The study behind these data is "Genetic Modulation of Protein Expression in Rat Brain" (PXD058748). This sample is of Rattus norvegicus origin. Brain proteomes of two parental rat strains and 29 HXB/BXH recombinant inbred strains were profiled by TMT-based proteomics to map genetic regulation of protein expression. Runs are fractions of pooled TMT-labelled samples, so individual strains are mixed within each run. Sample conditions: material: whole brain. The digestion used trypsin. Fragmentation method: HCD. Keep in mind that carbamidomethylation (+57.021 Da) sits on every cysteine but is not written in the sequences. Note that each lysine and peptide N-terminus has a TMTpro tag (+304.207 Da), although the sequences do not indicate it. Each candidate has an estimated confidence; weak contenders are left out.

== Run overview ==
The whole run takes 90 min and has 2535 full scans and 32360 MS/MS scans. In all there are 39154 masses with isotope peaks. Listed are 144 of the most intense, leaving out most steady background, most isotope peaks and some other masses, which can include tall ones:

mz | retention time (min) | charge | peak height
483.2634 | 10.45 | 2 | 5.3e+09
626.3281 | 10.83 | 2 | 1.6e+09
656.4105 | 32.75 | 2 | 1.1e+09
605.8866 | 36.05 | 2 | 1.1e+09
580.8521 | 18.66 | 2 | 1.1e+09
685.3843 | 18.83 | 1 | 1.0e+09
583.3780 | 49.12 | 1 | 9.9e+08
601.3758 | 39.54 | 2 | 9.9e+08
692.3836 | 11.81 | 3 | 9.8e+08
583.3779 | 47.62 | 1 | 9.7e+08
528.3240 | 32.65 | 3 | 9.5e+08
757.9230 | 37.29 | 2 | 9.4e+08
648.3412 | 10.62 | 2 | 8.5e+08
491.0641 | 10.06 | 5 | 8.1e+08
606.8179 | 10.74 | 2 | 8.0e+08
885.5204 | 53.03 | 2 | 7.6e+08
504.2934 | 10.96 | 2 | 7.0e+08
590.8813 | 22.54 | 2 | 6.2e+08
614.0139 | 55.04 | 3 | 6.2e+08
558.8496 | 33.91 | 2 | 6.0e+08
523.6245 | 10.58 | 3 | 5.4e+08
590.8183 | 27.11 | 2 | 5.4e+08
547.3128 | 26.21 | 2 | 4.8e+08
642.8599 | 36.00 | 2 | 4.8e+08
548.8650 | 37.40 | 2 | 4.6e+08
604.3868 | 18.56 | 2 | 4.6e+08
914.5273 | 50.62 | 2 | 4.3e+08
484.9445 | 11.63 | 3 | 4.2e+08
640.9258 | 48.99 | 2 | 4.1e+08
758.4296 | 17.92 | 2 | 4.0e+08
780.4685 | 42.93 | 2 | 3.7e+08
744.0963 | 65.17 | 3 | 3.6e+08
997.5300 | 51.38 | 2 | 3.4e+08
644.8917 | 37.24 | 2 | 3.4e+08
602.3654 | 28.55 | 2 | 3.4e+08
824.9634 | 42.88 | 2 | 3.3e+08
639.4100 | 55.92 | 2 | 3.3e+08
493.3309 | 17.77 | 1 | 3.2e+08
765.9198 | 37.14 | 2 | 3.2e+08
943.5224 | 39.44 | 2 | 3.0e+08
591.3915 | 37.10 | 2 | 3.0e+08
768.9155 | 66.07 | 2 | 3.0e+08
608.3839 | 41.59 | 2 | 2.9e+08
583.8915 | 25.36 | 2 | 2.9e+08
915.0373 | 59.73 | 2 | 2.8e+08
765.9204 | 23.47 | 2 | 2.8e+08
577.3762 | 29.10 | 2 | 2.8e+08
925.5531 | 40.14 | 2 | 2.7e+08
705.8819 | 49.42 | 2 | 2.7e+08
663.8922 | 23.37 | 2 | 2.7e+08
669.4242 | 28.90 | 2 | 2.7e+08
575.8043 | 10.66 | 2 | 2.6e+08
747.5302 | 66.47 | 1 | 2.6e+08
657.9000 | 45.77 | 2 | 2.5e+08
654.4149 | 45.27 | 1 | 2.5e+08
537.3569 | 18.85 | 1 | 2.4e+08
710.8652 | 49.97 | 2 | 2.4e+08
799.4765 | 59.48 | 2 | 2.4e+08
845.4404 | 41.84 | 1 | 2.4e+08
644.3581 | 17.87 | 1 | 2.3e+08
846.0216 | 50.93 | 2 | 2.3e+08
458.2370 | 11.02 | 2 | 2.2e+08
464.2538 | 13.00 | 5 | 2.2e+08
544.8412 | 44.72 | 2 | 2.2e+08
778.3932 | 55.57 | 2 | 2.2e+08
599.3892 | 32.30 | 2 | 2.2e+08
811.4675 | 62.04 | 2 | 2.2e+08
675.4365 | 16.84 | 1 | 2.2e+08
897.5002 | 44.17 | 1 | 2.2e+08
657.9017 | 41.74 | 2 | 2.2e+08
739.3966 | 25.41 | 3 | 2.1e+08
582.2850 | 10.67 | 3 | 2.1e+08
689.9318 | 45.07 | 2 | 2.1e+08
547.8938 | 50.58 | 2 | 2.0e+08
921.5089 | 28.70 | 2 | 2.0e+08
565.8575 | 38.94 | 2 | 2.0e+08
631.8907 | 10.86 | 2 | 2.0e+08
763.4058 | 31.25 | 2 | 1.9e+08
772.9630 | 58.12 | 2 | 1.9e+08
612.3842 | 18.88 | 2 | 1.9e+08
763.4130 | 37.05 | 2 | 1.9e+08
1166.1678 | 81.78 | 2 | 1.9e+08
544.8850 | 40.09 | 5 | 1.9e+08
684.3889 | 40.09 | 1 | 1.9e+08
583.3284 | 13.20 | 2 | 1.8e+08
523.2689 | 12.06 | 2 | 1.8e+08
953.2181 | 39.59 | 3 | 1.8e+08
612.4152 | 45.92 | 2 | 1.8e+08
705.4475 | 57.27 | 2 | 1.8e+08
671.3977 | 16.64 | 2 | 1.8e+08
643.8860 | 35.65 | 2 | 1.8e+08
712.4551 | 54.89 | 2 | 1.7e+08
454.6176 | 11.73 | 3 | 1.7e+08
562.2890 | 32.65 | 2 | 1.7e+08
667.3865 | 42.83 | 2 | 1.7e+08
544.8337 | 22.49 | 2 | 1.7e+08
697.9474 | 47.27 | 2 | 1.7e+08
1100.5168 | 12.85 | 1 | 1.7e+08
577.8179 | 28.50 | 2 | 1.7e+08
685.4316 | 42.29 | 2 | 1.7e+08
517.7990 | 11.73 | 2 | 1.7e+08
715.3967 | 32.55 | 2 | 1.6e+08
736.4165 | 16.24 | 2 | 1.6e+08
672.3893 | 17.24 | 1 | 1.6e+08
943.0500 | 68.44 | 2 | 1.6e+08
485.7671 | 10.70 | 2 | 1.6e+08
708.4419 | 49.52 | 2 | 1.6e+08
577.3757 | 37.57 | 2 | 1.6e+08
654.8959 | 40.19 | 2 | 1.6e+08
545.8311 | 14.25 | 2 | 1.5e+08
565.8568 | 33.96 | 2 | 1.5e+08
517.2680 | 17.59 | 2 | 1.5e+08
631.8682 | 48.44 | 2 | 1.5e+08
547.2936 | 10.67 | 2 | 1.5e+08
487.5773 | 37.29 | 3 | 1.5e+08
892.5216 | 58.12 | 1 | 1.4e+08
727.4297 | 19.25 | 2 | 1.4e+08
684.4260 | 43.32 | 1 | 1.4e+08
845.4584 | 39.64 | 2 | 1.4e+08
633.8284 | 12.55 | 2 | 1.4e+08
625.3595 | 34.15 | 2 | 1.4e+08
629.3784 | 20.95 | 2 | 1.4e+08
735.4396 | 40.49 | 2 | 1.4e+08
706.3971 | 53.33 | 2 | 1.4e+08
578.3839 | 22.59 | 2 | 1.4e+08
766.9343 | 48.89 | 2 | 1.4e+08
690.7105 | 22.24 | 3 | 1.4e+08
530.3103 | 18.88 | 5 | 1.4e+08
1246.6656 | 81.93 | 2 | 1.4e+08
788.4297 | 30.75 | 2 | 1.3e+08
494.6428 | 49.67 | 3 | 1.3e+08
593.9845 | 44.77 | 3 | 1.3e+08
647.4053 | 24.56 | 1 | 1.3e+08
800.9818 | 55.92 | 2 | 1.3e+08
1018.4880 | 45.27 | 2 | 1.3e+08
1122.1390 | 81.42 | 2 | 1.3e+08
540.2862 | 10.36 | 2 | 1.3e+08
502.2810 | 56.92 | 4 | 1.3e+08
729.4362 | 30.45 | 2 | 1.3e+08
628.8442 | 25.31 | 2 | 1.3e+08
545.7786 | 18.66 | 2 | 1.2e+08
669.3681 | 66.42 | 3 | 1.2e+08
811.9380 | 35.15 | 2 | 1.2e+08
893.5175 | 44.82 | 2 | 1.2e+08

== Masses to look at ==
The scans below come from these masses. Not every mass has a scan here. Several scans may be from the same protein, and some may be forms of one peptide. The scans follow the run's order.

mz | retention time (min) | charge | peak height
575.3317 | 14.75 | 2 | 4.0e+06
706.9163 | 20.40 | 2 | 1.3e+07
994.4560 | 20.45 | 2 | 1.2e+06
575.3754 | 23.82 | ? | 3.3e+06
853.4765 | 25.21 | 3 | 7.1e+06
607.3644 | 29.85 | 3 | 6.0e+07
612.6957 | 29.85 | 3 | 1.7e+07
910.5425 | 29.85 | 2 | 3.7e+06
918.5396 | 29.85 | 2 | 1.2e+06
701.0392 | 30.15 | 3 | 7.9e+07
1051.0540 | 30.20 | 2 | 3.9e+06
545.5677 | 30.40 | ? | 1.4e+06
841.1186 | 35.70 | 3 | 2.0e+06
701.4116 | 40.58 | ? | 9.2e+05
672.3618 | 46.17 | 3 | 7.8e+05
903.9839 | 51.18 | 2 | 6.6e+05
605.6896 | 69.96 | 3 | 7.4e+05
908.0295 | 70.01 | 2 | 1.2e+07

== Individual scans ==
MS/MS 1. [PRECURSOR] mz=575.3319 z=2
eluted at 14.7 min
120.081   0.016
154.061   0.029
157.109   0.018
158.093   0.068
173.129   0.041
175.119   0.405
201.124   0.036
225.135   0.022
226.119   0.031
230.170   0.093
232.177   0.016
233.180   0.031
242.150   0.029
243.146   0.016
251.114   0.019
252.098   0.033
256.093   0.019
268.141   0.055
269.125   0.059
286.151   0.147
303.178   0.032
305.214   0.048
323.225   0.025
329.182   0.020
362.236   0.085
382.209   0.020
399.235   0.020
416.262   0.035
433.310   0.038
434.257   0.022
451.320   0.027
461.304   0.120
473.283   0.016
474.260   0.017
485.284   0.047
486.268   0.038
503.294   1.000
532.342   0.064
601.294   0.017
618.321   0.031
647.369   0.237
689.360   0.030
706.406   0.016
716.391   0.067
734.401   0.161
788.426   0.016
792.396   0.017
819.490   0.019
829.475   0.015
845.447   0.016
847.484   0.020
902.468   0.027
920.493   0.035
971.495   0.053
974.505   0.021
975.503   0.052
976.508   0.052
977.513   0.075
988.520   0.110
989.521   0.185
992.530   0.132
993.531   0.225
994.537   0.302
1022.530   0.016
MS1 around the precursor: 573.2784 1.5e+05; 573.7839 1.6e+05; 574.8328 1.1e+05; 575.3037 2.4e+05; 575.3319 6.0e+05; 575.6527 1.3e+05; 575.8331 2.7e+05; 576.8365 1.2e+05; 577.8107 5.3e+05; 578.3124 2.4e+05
Peak assignments: {"y1-H2O": 157.109, "y1-NH3": 158.093, "internal SL-CO": 173.129, "y1": 175.119, "internal SL": 201.124, "internal LQ": 242.150, "y4-H2O(2+)": 243.146, "y2-NH3": 286.151, "y2": 303.178, "whole tag": 305.214, "internal SLQ": 329.182, "b1": 362.236, "y3-NH3": 399.235, "y3": 416.262, "a2": 433.310, "b2": 461.304, "y4-H2O": 485.284, "y4-NH3": 486.268, "y4": 503.294, "b3": 532.342, "y5-NH3": 601.294, "y5": 618.321, "b4": 647.369, "y6": 689.360, "a5": 706.406, "b5-H2O": 716.391, "b5": 734.401, "y7": 788.426, "a6": 819.490, "b6-H2O": 829.475, "b6": 847.484}
ID: GVADSLQR
Chance of being right: 99%

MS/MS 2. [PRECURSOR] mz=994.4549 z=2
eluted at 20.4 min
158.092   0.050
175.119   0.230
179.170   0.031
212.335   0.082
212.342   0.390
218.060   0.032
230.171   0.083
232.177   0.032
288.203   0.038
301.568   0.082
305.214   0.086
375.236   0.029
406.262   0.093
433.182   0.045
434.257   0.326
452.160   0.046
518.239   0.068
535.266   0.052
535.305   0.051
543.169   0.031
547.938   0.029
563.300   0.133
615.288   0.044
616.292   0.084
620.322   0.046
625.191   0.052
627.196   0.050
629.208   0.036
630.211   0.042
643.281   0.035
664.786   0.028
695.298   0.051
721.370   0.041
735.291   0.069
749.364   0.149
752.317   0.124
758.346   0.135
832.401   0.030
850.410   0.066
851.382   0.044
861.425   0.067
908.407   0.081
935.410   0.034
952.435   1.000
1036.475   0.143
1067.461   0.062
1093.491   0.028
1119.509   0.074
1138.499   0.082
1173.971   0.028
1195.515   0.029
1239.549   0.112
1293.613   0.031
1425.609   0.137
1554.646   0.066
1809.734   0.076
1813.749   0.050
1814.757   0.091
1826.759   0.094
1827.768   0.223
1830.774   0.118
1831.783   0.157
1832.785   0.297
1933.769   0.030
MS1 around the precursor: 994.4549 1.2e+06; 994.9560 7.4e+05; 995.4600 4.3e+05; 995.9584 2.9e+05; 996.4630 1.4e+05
Peak assignments: {"y1-NH3": 158.092, "y1": 175.119, "internal GC": 218.060, "y2": 288.203, "whole tag": 305.214, "y3": 375.236, "a1": 406.262, "b1": 434.257, "y4-NH3": 518.239, "y4": 535.266, "a2": 535.305, "b2": 563.300, "b3": 620.322, "y5": 695.298, "a4": 721.370, "y6-NH3": 735.291, "b4": 749.364, "y6": 752.317, "b5-H2O": 832.401, "b5": 850.410, "y7": 851.382, "y8-NH3": 935.410, "y8": 952.435, "b7": 1036.475, "y9": 1067.461, "b8-H2O": 1119.509, "y10": 1138.499, "y11": 1239.549, "b10": 1293.613, "y13": 1425.609, "y14": 1554.646}
ID: EEGETADTVGCCSLR
Chance of being right: 99%

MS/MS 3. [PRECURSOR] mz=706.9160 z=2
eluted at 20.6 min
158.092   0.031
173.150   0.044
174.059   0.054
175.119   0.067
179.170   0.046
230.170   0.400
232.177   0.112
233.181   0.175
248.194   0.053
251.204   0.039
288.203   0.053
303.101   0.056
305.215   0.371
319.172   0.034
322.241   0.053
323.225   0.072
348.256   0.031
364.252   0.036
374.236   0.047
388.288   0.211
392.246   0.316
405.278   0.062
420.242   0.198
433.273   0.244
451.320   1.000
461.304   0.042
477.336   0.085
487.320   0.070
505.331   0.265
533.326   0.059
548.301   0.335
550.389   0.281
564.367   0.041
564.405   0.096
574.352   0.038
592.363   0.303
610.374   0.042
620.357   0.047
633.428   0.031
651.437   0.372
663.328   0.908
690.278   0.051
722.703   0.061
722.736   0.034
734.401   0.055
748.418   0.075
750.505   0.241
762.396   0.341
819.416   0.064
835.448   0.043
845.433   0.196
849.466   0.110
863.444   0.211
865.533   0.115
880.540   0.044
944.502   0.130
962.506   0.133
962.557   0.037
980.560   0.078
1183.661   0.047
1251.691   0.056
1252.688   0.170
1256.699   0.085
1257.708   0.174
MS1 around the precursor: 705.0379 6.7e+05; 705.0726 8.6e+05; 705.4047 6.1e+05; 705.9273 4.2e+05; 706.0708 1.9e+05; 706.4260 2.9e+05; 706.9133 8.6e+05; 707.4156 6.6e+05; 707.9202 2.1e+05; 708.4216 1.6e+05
Peak assignments: {"whole tag": 305.215, "a1": 405.278, "b1": 433.273, "y1": 451.320, "b2": 548.301, "y2": 550.389, "y3-H2O": 633.428, "y3": 651.437, "b3": 663.328, "a4": 734.401, "y4": 750.505, "b4": 762.396, "a5": 835.448, "b5-H2O": 845.433, "b5": 863.444, "y5": 865.533, "b6-H2O": 944.502, "b6": 962.506, "y6-H2O": 962.557, "y6": 980.560}
ID: QDDVTVK
Chance of being right: 99%

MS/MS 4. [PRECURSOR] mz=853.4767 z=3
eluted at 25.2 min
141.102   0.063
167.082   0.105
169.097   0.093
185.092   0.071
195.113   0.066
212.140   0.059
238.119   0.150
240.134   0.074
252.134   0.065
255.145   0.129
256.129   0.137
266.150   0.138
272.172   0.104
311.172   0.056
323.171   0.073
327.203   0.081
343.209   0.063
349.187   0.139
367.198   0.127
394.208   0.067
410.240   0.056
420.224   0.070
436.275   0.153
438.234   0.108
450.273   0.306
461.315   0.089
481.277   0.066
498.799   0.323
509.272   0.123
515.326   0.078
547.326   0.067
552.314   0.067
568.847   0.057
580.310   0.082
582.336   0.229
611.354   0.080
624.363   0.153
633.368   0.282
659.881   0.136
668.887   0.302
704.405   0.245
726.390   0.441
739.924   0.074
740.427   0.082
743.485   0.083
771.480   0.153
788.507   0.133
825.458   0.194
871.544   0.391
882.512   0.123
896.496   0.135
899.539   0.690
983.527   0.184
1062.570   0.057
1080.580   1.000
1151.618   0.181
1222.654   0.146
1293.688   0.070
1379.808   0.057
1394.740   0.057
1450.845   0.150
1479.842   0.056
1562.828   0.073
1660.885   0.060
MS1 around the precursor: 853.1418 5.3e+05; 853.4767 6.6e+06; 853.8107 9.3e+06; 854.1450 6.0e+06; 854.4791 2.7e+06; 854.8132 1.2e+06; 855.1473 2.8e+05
Peak assignments: {"internal AP-CO": 141.102, "internal PS-H2O": 167.082, "internal AP": 169.097, "internal PS": 185.092, "internal PP": 195.113, "internal APS-H2O": 238.119, "internal APA": 240.134, "y2-NH3": 255.145, "internal APS": 256.129, "internal PPA": 266.150, "y2": 272.172, "internal APAA": 311.172, "internal QPP": 323.171, "y3": 343.209, "internal PPAT": 367.198, "internal AQPP": 394.208, "internal PPATA": 438.234, "b6(2+)": 450.273, "b1": 461.315, "b7(2+)": 498.799, "internal PPATAA": 509.272, "b2-NH3": 515.326, "b8(2+)": 547.326, "y6": 582.336, "b10-H2O(2+)": 624.363, "b10(2+)": 633.368, "b11-H2O(2+)": 659.881, "b11(2+)": 668.887, "b12(2+)": 704.405, "y8": 726.390, "b13(2+)": 739.924, "b13(2+) M+1": 740.427, "a5": 743.485, "b5": 771.480, "y9": 825.458, "a6": 871.544, "b6-NH3": 882.512, "y10": 896.496, "b6": 899.539, "y11": 983.527, "y12-H2O": 1062.570, "y12": 1080.580, "y13": 1151.618, "y14": 1222.654, "y15": 1293.688, "y16": 1394.740, "y18": 1562.828}
ID: RAPAAQPPATAAAPSAVGSPAAAPR
Chance of being right: 99%

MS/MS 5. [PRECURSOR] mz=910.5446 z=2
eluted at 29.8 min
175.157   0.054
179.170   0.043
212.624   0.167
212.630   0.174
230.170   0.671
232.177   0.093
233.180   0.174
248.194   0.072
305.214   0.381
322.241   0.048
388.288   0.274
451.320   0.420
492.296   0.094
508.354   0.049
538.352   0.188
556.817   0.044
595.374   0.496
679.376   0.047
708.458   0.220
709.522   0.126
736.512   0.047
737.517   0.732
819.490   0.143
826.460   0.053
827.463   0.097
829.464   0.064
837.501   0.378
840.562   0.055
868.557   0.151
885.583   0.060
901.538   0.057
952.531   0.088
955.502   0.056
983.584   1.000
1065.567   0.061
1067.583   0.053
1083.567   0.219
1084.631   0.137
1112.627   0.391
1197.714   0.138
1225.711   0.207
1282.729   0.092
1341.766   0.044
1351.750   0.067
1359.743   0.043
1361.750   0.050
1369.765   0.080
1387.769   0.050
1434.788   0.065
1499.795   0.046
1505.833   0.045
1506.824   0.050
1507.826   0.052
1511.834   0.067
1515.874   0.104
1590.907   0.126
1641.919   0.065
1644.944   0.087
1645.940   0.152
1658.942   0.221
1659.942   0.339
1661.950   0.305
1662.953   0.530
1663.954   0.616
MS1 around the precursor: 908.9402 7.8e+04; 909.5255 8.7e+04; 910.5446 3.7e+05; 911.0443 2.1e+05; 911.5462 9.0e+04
Peak assignments: {"whole tag": 305.214, "y1": 451.320, "y2": 538.352, "b4(2+)": 556.817, "y3": 595.374, "y4": 708.458, "a1": 709.522, "b1": 737.517, "y5-H2O": 819.490, "y5": 837.501, "a2": 840.562, "b2": 868.557, "prec-H2O(2+)": 901.538, "y6": 952.531, "b3": 983.584, "y7-H2O": 1065.567, "y7": 1083.567, "a4": 1084.631, "b4": 1112.627, "a5": 1197.714, "b5": 1225.711, "b6": 1282.729, "a7": 1341.766, "b7-H2O": 1351.750, "b7": 1369.765}
ID: KMDELGSK
Chance of being right: 99%

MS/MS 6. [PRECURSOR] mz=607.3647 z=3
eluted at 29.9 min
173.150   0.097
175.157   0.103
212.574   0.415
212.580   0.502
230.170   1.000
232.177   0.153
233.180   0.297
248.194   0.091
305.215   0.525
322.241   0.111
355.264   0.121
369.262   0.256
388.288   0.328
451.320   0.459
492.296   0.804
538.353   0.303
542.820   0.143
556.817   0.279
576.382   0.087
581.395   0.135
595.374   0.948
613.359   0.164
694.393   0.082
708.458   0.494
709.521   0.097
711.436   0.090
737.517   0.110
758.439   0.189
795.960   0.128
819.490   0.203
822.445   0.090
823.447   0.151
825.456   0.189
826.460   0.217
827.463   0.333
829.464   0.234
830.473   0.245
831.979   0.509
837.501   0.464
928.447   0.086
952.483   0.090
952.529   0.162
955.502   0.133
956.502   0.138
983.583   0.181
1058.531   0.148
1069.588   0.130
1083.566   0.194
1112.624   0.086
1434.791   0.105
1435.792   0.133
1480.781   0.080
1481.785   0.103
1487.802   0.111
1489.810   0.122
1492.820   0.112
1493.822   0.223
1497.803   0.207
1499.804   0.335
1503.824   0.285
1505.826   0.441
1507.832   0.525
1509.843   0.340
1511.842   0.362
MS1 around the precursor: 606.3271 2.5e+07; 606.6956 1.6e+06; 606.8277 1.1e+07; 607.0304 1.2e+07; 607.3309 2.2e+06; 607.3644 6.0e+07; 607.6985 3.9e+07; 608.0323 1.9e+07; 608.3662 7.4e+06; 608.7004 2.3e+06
The same neutral mass as scan 5, in a different charge state and at about the same time. Recurring here: scan 5's b4(2+), y1, y2, y3, y4, y5, y6 and y7.
Peak assignments: {"whole tag": 305.215, "b1(2+)": 369.262, "y1": 451.320, "b3(2+)": 492.296, "y2": 538.353, "b4(2+)": 556.817, "y3": 595.374, "b5(2+)": 613.359, "y4": 708.458, "a1": 709.521, "b1": 737.517, "y5-H2O": 819.490, "y5": 837.501, "y6": 952.529, "b3": 983.583, "y7": 1083.566, "b4": 1112.624}
ID: KMDELGSK
Chance of being right: 99%

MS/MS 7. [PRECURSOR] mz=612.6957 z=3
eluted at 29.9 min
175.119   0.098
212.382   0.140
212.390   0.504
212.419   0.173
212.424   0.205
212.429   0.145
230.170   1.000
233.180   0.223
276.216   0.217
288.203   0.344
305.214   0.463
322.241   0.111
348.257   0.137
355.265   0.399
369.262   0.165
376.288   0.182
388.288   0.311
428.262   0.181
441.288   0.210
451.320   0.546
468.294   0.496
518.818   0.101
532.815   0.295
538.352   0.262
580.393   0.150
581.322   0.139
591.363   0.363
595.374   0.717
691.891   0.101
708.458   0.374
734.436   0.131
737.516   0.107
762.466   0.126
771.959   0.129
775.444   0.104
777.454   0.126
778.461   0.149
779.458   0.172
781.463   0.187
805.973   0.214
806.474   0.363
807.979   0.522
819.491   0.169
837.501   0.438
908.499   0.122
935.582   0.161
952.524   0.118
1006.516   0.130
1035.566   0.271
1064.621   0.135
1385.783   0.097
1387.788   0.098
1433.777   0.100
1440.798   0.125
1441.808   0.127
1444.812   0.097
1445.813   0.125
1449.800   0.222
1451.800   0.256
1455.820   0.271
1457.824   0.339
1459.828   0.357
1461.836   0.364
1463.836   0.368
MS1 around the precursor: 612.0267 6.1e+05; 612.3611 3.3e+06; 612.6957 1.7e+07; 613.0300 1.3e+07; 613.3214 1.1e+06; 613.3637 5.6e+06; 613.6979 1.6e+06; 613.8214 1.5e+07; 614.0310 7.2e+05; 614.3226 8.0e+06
Compared with scan 5, the neutral mass is about 15.99 Da heavier. Recurring here: scan 5's b1, y1, y2, y3, y4, y5 and y6.
Peak assignments: {"whole tag": 305.214, "b1(2+)": 369.262, "y1": 451.320, "y2": 538.352, "prec-CH4SO(3+)": 591.363, "y3": 595.374, "y4": 708.458, "b1": 737.516, "y5-H2O": 819.491, "y5": 837.501, "b3-CH4SO": 935.582, "y6": 952.524, "y7-CH4SO": 1035.566, "b4-CH4SO": 1064.621}
ID: KM[+15.9949]DELGSK
Chance of being right: 99%

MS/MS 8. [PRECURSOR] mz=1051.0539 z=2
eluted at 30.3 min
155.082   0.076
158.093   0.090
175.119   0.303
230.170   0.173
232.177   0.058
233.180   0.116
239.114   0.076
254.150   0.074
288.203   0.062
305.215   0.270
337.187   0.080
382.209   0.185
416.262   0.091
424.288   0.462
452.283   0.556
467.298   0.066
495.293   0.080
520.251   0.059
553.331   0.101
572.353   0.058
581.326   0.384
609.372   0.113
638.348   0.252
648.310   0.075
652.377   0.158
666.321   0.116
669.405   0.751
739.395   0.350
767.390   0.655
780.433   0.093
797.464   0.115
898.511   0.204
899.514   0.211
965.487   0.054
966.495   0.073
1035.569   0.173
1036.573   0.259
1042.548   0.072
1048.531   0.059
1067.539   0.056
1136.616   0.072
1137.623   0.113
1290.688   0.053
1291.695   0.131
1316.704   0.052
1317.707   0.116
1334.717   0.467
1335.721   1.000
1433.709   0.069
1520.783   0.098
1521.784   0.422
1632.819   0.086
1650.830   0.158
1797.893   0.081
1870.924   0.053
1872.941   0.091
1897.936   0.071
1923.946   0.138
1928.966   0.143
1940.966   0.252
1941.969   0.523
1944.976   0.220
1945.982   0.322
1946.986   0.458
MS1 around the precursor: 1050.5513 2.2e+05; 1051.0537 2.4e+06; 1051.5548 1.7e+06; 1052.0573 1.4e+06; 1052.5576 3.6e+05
Peak assignments: {"internal PG": 155.082, "y1-NH3": 158.093, "y1": 175.119, "internal TH": 239.114, "internal PGV": 254.150, "y2": 288.203, "whole tag": 305.215, "internal QPGV": 382.209, "y3": 416.262, "a1": 424.288, "b1": 452.283, "internal PGVQL": 495.293, "a2": 553.331, "y5": 572.353, "b2": 581.326, "b3": 638.348, "y6-NH3": 652.377, "internal PTTHTQ": 666.321, "y6": 669.405, "a4": 739.395, "b4": 767.390, "y7-NH3": 780.433, "y7": 797.464, "y8": 898.511, "y8 M+1": 899.514, "b6": 965.487, "y9": 1035.569, "prec-NH3(2+)": 1042.548, "b7-H2O": 1048.531, "y10": 1136.616, "y12-H2O": 1316.704, "y12": 1334.717, "y14": 1520.783}
ID: FEGEPTTHTQPGVQLR
Chance of being right: 99%

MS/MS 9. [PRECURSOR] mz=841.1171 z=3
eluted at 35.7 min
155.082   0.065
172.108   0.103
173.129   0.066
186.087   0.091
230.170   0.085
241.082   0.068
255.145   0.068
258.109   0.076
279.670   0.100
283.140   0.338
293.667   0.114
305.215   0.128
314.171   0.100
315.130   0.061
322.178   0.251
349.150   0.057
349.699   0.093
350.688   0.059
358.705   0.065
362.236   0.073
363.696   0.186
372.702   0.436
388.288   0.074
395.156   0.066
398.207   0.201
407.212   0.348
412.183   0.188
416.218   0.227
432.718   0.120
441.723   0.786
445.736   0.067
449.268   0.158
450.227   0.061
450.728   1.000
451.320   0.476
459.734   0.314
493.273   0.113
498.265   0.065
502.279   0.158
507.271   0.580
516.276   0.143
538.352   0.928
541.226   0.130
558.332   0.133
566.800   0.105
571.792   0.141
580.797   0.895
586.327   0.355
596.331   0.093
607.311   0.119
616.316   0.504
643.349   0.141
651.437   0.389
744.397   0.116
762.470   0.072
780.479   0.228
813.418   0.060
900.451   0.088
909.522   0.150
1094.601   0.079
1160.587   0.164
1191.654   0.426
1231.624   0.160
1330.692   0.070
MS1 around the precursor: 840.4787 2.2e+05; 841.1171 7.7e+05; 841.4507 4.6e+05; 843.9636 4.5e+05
Peak assignments: {"internal PG": 155.082, "internal GQ": 186.087, "internal QE": 258.109, "internal PGQ": 283.140, "b3(2+)": 293.667, "whole tag": 305.215, "internal LEA": 314.171, "internal GQE": 315.130, "b4(2+)": 322.178, "b1": 362.236, "b5-H2O(2+)": 363.696, "b5(2+)": 372.702, "b6-H2O(2+)": 407.212, "internal PGQE": 412.183, "b6(2+)": 416.218, "b2": 449.268, "b7-H2O(2+)": 450.728, "y1": 451.320, "b7(2+)": 459.734, "b8-H2O(2+)": 507.271, "b8(2+)": 516.276, "y2": 538.352, "internal PGQEE": 541.226, "a3": 558.332, "b9-H2O(2+)": 571.792, "b9(2+)": 580.797, "b3": 586.327, "y8(2+)": 596.331, "b10-H2O(2+)": 607.311, "b10(2+)": 616.316, "b4": 643.349, "y3": 651.437, "b5": 744.397, "y4-H2O": 762.470, "y4": 780.479, "b6-H2O": 813.418, "b7-H2O": 900.451, "y5": 909.522, "y7": 1094.601, "b9": 1160.587, "y8": 1191.654, "b10": 1231.624, "b11": 1330.692}
ID: GSHGTSSLEAVPGQEELSK
Chance of being right: 99%

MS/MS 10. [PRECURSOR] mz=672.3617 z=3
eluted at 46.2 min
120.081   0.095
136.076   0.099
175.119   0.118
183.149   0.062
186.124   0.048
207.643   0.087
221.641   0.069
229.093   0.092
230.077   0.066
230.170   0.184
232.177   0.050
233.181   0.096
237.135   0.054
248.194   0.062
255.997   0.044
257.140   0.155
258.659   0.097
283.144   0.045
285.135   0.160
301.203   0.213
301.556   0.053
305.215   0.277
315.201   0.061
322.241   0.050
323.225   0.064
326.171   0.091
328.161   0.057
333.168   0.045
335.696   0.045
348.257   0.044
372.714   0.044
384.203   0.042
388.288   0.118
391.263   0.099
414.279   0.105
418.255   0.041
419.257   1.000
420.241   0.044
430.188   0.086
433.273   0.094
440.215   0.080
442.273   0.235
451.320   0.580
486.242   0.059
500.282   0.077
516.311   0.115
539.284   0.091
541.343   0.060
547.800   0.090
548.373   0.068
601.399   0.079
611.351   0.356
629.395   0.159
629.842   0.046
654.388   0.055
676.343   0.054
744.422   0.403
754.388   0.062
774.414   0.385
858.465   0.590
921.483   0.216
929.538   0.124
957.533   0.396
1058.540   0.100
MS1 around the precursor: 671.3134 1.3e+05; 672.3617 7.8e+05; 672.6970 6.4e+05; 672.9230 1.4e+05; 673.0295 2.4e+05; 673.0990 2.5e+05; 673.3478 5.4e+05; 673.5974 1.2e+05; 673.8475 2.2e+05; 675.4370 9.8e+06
Peak assignments: {"immonium F": 120.081, "immonium Y": 136.076, "internal DN": 230.077, "internal VH": 237.135, "internal HF-CO": 257.140, "internal HF": 285.135, "whole tag": 305.215, "internal PID": 326.171, "internal VHF": 384.203, "a1": 391.263, "b1": 419.257, "internal PIDN": 440.215, "y1": 451.320, "b2": 516.311, "b7-NH3(2+)": 539.284, "b7(2+)": 547.800, "a3": 601.399, "y2": 611.351, "b3": 629.395, "internal PIDNVH": 676.343, "b4": 744.422, "y3": 774.414, "b5": 858.465, "y4": 921.483, "a6": 929.538, "b6": 957.533, "y5": 1058.540}
ID: NPIDNVHFYCK
Chance of being right: 99%

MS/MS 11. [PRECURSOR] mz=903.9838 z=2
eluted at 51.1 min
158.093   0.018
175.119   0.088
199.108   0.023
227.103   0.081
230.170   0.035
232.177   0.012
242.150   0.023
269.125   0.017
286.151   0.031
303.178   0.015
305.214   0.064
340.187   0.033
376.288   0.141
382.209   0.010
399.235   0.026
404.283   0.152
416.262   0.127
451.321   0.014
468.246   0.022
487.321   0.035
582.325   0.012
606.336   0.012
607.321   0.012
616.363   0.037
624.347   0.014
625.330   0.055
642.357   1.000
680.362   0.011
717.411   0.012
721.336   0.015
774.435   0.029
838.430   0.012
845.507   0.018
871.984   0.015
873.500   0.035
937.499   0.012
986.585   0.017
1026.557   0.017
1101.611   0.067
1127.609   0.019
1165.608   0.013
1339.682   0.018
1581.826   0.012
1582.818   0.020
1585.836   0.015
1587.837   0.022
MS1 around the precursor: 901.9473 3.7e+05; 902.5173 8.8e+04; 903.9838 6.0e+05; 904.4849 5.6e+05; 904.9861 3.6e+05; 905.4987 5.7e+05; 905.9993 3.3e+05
Peak assignments: {"y1-NH3": 158.093, "y1": 175.119, "internal PE-CO": 199.108, "internal PE": 227.103, "internal IQ": 242.150, "y2-NH3": 286.151, "y2": 303.178, "whole tag": 305.214, "internal PEI": 340.187, "a1": 376.288, "y3-NH3": 399.235, "b1": 404.283, "y3": 416.262, "internal PEIQ": 468.246, "b2-CH4SO": 487.321, "b3-CH4SO": 616.363, "y5-H2O": 624.347, "y5-NH3": 625.330, "y5": 642.357, "b3": 680.362, "b4-CH4SO": 717.411, "b5-CH4SO": 774.435, "b5": 838.430, "prec-CH4SO(2+)": 871.984, "b6-CH4SO": 873.500, "b6": 937.499, "b7-CH4SO": 986.585, "y9": 1026.557, "b8-CH4SO": 1101.611, "y10": 1127.609, "b8": 1165.608, "y12-CH4SO": 1339.682}
ID: VM[+15.9949]ETGVIDPEIQR
Chance of being right: 99%

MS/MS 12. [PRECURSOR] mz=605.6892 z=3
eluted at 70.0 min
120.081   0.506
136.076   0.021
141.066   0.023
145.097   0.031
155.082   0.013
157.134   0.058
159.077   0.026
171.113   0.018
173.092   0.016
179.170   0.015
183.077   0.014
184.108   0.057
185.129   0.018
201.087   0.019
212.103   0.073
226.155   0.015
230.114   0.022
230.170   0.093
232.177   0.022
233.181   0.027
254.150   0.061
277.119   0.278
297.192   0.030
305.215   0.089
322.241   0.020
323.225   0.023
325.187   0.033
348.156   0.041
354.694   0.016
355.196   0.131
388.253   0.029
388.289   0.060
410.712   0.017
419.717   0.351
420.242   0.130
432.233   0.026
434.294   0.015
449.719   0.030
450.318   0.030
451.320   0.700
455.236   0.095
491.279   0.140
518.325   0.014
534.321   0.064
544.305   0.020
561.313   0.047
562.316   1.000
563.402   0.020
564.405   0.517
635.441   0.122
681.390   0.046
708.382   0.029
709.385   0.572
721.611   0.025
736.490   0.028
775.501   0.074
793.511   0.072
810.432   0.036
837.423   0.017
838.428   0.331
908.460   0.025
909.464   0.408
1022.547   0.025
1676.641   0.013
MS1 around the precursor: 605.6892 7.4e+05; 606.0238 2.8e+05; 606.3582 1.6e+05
Peak assignments: {"immonium F": 120.081, "internal GT-H2O": 141.066, "internal TA-CO": 145.097, "internal TA-H2O": 155.082, "internal AL-CO": 157.134, "internal GT": 159.077, "internal LG": 171.113, "internal TA": 173.092, "internal EA-H2O": 183.077, "internal AL": 185.129, "internal EA": 201.087, "internal GTA-H2O": 212.103, "internal GTA": 230.114, "internal FE": 277.119, "whole tag": 305.215, "internal AFE": 348.156, "y5-H2O(2+)": 388.253, "b1": 420.242, "y1-NH3": 434.294, "y1": 451.320, "b2": 491.279, "a3": 534.321, "b3-H2O": 544.305, "b3": 562.316, "y2": 564.405, "y3": 635.441, "a4": 681.390, "b4": 709.385, "y4": 736.490, "y5-H2O": 775.501, "y5": 793.511, "a5": 810.432, "b5": 838.428, "b6": 909.464, "b7": 1022.547}
ID: DAAFEALGTALK
Chance of being right: 99%

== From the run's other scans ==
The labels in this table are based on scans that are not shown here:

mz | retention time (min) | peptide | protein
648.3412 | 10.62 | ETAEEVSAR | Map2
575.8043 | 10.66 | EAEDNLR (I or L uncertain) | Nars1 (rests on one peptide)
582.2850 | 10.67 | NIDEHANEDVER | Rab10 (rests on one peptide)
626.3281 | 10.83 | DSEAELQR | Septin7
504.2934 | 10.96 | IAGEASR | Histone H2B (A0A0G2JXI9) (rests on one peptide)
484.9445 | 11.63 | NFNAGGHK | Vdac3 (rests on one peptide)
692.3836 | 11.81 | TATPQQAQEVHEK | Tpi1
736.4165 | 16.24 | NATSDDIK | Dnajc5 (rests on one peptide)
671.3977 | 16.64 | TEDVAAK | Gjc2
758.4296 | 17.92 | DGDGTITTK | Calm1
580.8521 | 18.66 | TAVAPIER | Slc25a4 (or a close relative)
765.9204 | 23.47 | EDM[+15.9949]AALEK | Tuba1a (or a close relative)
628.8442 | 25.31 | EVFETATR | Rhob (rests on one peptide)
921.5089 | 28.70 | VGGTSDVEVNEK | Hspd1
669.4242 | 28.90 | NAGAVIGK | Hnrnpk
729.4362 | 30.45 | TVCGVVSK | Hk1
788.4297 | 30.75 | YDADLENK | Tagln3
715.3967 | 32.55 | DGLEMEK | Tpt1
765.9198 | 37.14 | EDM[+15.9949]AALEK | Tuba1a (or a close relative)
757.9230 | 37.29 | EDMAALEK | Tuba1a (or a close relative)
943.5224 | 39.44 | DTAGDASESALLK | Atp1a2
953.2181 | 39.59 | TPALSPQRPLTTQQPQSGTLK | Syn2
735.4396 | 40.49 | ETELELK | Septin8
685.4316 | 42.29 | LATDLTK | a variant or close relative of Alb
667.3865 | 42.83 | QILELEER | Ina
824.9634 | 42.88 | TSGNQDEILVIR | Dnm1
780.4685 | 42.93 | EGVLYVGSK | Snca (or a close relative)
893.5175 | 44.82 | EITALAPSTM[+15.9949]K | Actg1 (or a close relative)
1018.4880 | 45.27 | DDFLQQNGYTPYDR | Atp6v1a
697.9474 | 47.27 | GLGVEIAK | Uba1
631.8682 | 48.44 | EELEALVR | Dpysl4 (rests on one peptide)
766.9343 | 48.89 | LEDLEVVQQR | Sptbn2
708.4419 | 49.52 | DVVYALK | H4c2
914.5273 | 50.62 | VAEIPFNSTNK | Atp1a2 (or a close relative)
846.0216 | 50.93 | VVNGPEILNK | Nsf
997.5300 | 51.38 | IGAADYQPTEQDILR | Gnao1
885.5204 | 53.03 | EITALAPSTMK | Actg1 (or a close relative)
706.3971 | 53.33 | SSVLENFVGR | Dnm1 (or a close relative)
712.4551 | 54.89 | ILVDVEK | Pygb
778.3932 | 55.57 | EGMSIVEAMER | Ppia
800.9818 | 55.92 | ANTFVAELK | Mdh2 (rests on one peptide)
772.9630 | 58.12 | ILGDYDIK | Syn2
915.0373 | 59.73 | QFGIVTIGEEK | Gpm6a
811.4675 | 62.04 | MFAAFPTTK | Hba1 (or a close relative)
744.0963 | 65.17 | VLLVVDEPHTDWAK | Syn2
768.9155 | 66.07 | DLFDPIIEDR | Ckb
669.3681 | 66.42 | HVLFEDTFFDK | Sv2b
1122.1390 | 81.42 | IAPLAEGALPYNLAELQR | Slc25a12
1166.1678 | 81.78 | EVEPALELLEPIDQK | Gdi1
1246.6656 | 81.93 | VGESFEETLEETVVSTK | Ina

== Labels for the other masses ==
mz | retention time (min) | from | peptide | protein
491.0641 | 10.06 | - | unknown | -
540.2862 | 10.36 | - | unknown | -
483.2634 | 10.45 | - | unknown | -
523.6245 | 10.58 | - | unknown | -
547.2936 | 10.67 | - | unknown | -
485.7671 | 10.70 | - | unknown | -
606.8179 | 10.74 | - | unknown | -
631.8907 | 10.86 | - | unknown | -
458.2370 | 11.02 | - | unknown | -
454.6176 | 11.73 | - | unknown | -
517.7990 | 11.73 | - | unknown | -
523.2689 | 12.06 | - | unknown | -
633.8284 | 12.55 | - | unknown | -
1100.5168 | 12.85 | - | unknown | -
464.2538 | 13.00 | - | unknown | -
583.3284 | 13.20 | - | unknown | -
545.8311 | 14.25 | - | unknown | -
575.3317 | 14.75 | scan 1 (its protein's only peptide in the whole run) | GVADSLQR | Tmem132b (rests on one peptide)
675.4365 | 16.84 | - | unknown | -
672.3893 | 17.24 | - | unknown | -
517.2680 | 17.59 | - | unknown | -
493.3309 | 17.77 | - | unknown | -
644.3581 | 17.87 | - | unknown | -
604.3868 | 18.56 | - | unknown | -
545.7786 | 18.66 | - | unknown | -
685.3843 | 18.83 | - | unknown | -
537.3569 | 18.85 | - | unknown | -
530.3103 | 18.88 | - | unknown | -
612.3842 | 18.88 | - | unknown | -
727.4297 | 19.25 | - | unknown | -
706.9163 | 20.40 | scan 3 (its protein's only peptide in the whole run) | QDDVTVK | Slc16a7 (rests on one peptide)
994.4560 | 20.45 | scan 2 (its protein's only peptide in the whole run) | EEGETADTVGCCSLR | Top1 (or a close relative) (rests on one peptide)
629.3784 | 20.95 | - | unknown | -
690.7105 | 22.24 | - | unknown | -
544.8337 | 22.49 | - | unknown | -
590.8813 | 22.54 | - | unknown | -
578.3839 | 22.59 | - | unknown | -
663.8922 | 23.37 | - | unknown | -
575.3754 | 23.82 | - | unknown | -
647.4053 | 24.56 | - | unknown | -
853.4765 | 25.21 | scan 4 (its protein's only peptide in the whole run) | RAPAAQPPATAAAPSAVGSPAAAPR | Zbed5 (rests on one peptide)
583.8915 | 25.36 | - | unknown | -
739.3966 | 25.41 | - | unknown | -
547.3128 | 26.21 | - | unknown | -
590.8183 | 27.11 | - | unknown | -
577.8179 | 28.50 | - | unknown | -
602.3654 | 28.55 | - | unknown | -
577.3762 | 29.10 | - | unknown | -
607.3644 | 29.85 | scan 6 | KMDELGSK | Cldn11
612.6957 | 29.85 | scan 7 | KM[+15.9949]DELGSK | Cldn11
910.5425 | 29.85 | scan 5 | KMDELGSK | Cldn11
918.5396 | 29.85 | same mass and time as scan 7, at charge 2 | KM[+15.9949]DELGSK | Cldn11
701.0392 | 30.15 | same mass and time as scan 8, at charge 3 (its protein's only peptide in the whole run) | FEGEPTTHTQPGVQLR | Septin6 (rests on one peptide)
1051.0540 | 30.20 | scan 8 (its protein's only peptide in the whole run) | FEGEPTTHTQPGVQLR | Septin6 (rests on one peptide)
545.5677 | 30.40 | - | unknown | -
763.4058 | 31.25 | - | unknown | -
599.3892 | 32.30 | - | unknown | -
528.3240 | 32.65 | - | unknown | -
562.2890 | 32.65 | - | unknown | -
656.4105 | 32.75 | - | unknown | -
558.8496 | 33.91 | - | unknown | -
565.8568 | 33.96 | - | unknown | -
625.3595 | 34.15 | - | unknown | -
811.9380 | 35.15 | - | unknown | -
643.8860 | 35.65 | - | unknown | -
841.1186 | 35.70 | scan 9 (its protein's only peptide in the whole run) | GSHGTSSLEAVPGQEELSK | Rab11fip5 (rests on one peptide)
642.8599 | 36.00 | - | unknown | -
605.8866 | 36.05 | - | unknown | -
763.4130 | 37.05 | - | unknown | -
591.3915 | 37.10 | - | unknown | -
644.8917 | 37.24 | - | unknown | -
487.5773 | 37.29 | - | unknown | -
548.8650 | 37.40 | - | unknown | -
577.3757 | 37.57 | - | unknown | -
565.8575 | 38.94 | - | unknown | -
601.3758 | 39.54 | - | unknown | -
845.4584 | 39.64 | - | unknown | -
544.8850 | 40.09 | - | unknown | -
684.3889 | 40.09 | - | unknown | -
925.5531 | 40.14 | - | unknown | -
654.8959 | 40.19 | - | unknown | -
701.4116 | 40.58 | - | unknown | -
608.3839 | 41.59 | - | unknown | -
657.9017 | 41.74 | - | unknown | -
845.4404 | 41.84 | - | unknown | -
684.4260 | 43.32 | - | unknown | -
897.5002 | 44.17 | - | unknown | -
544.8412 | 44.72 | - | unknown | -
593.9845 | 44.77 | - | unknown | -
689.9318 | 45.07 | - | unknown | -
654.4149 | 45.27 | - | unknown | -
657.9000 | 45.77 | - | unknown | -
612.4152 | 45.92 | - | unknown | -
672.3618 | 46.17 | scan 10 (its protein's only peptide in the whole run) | NPIDNVHFYCK | Samhd1 (rests on one peptide)
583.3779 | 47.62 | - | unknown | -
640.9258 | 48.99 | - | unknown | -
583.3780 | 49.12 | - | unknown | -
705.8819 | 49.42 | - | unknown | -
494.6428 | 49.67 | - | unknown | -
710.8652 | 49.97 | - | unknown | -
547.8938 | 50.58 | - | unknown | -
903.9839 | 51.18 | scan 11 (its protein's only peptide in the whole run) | VM[+15.9949]ETGVIDPEIQR | Cntnap1 (rests on one peptide)
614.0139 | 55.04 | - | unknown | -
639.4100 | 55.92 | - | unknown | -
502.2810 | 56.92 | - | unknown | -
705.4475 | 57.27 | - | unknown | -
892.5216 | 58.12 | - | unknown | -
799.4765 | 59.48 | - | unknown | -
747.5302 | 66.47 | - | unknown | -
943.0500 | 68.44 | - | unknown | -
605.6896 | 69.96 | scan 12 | DAAFEALGTALK | Ckap5
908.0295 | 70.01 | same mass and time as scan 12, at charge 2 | DAAFEALGTALK | Ckap5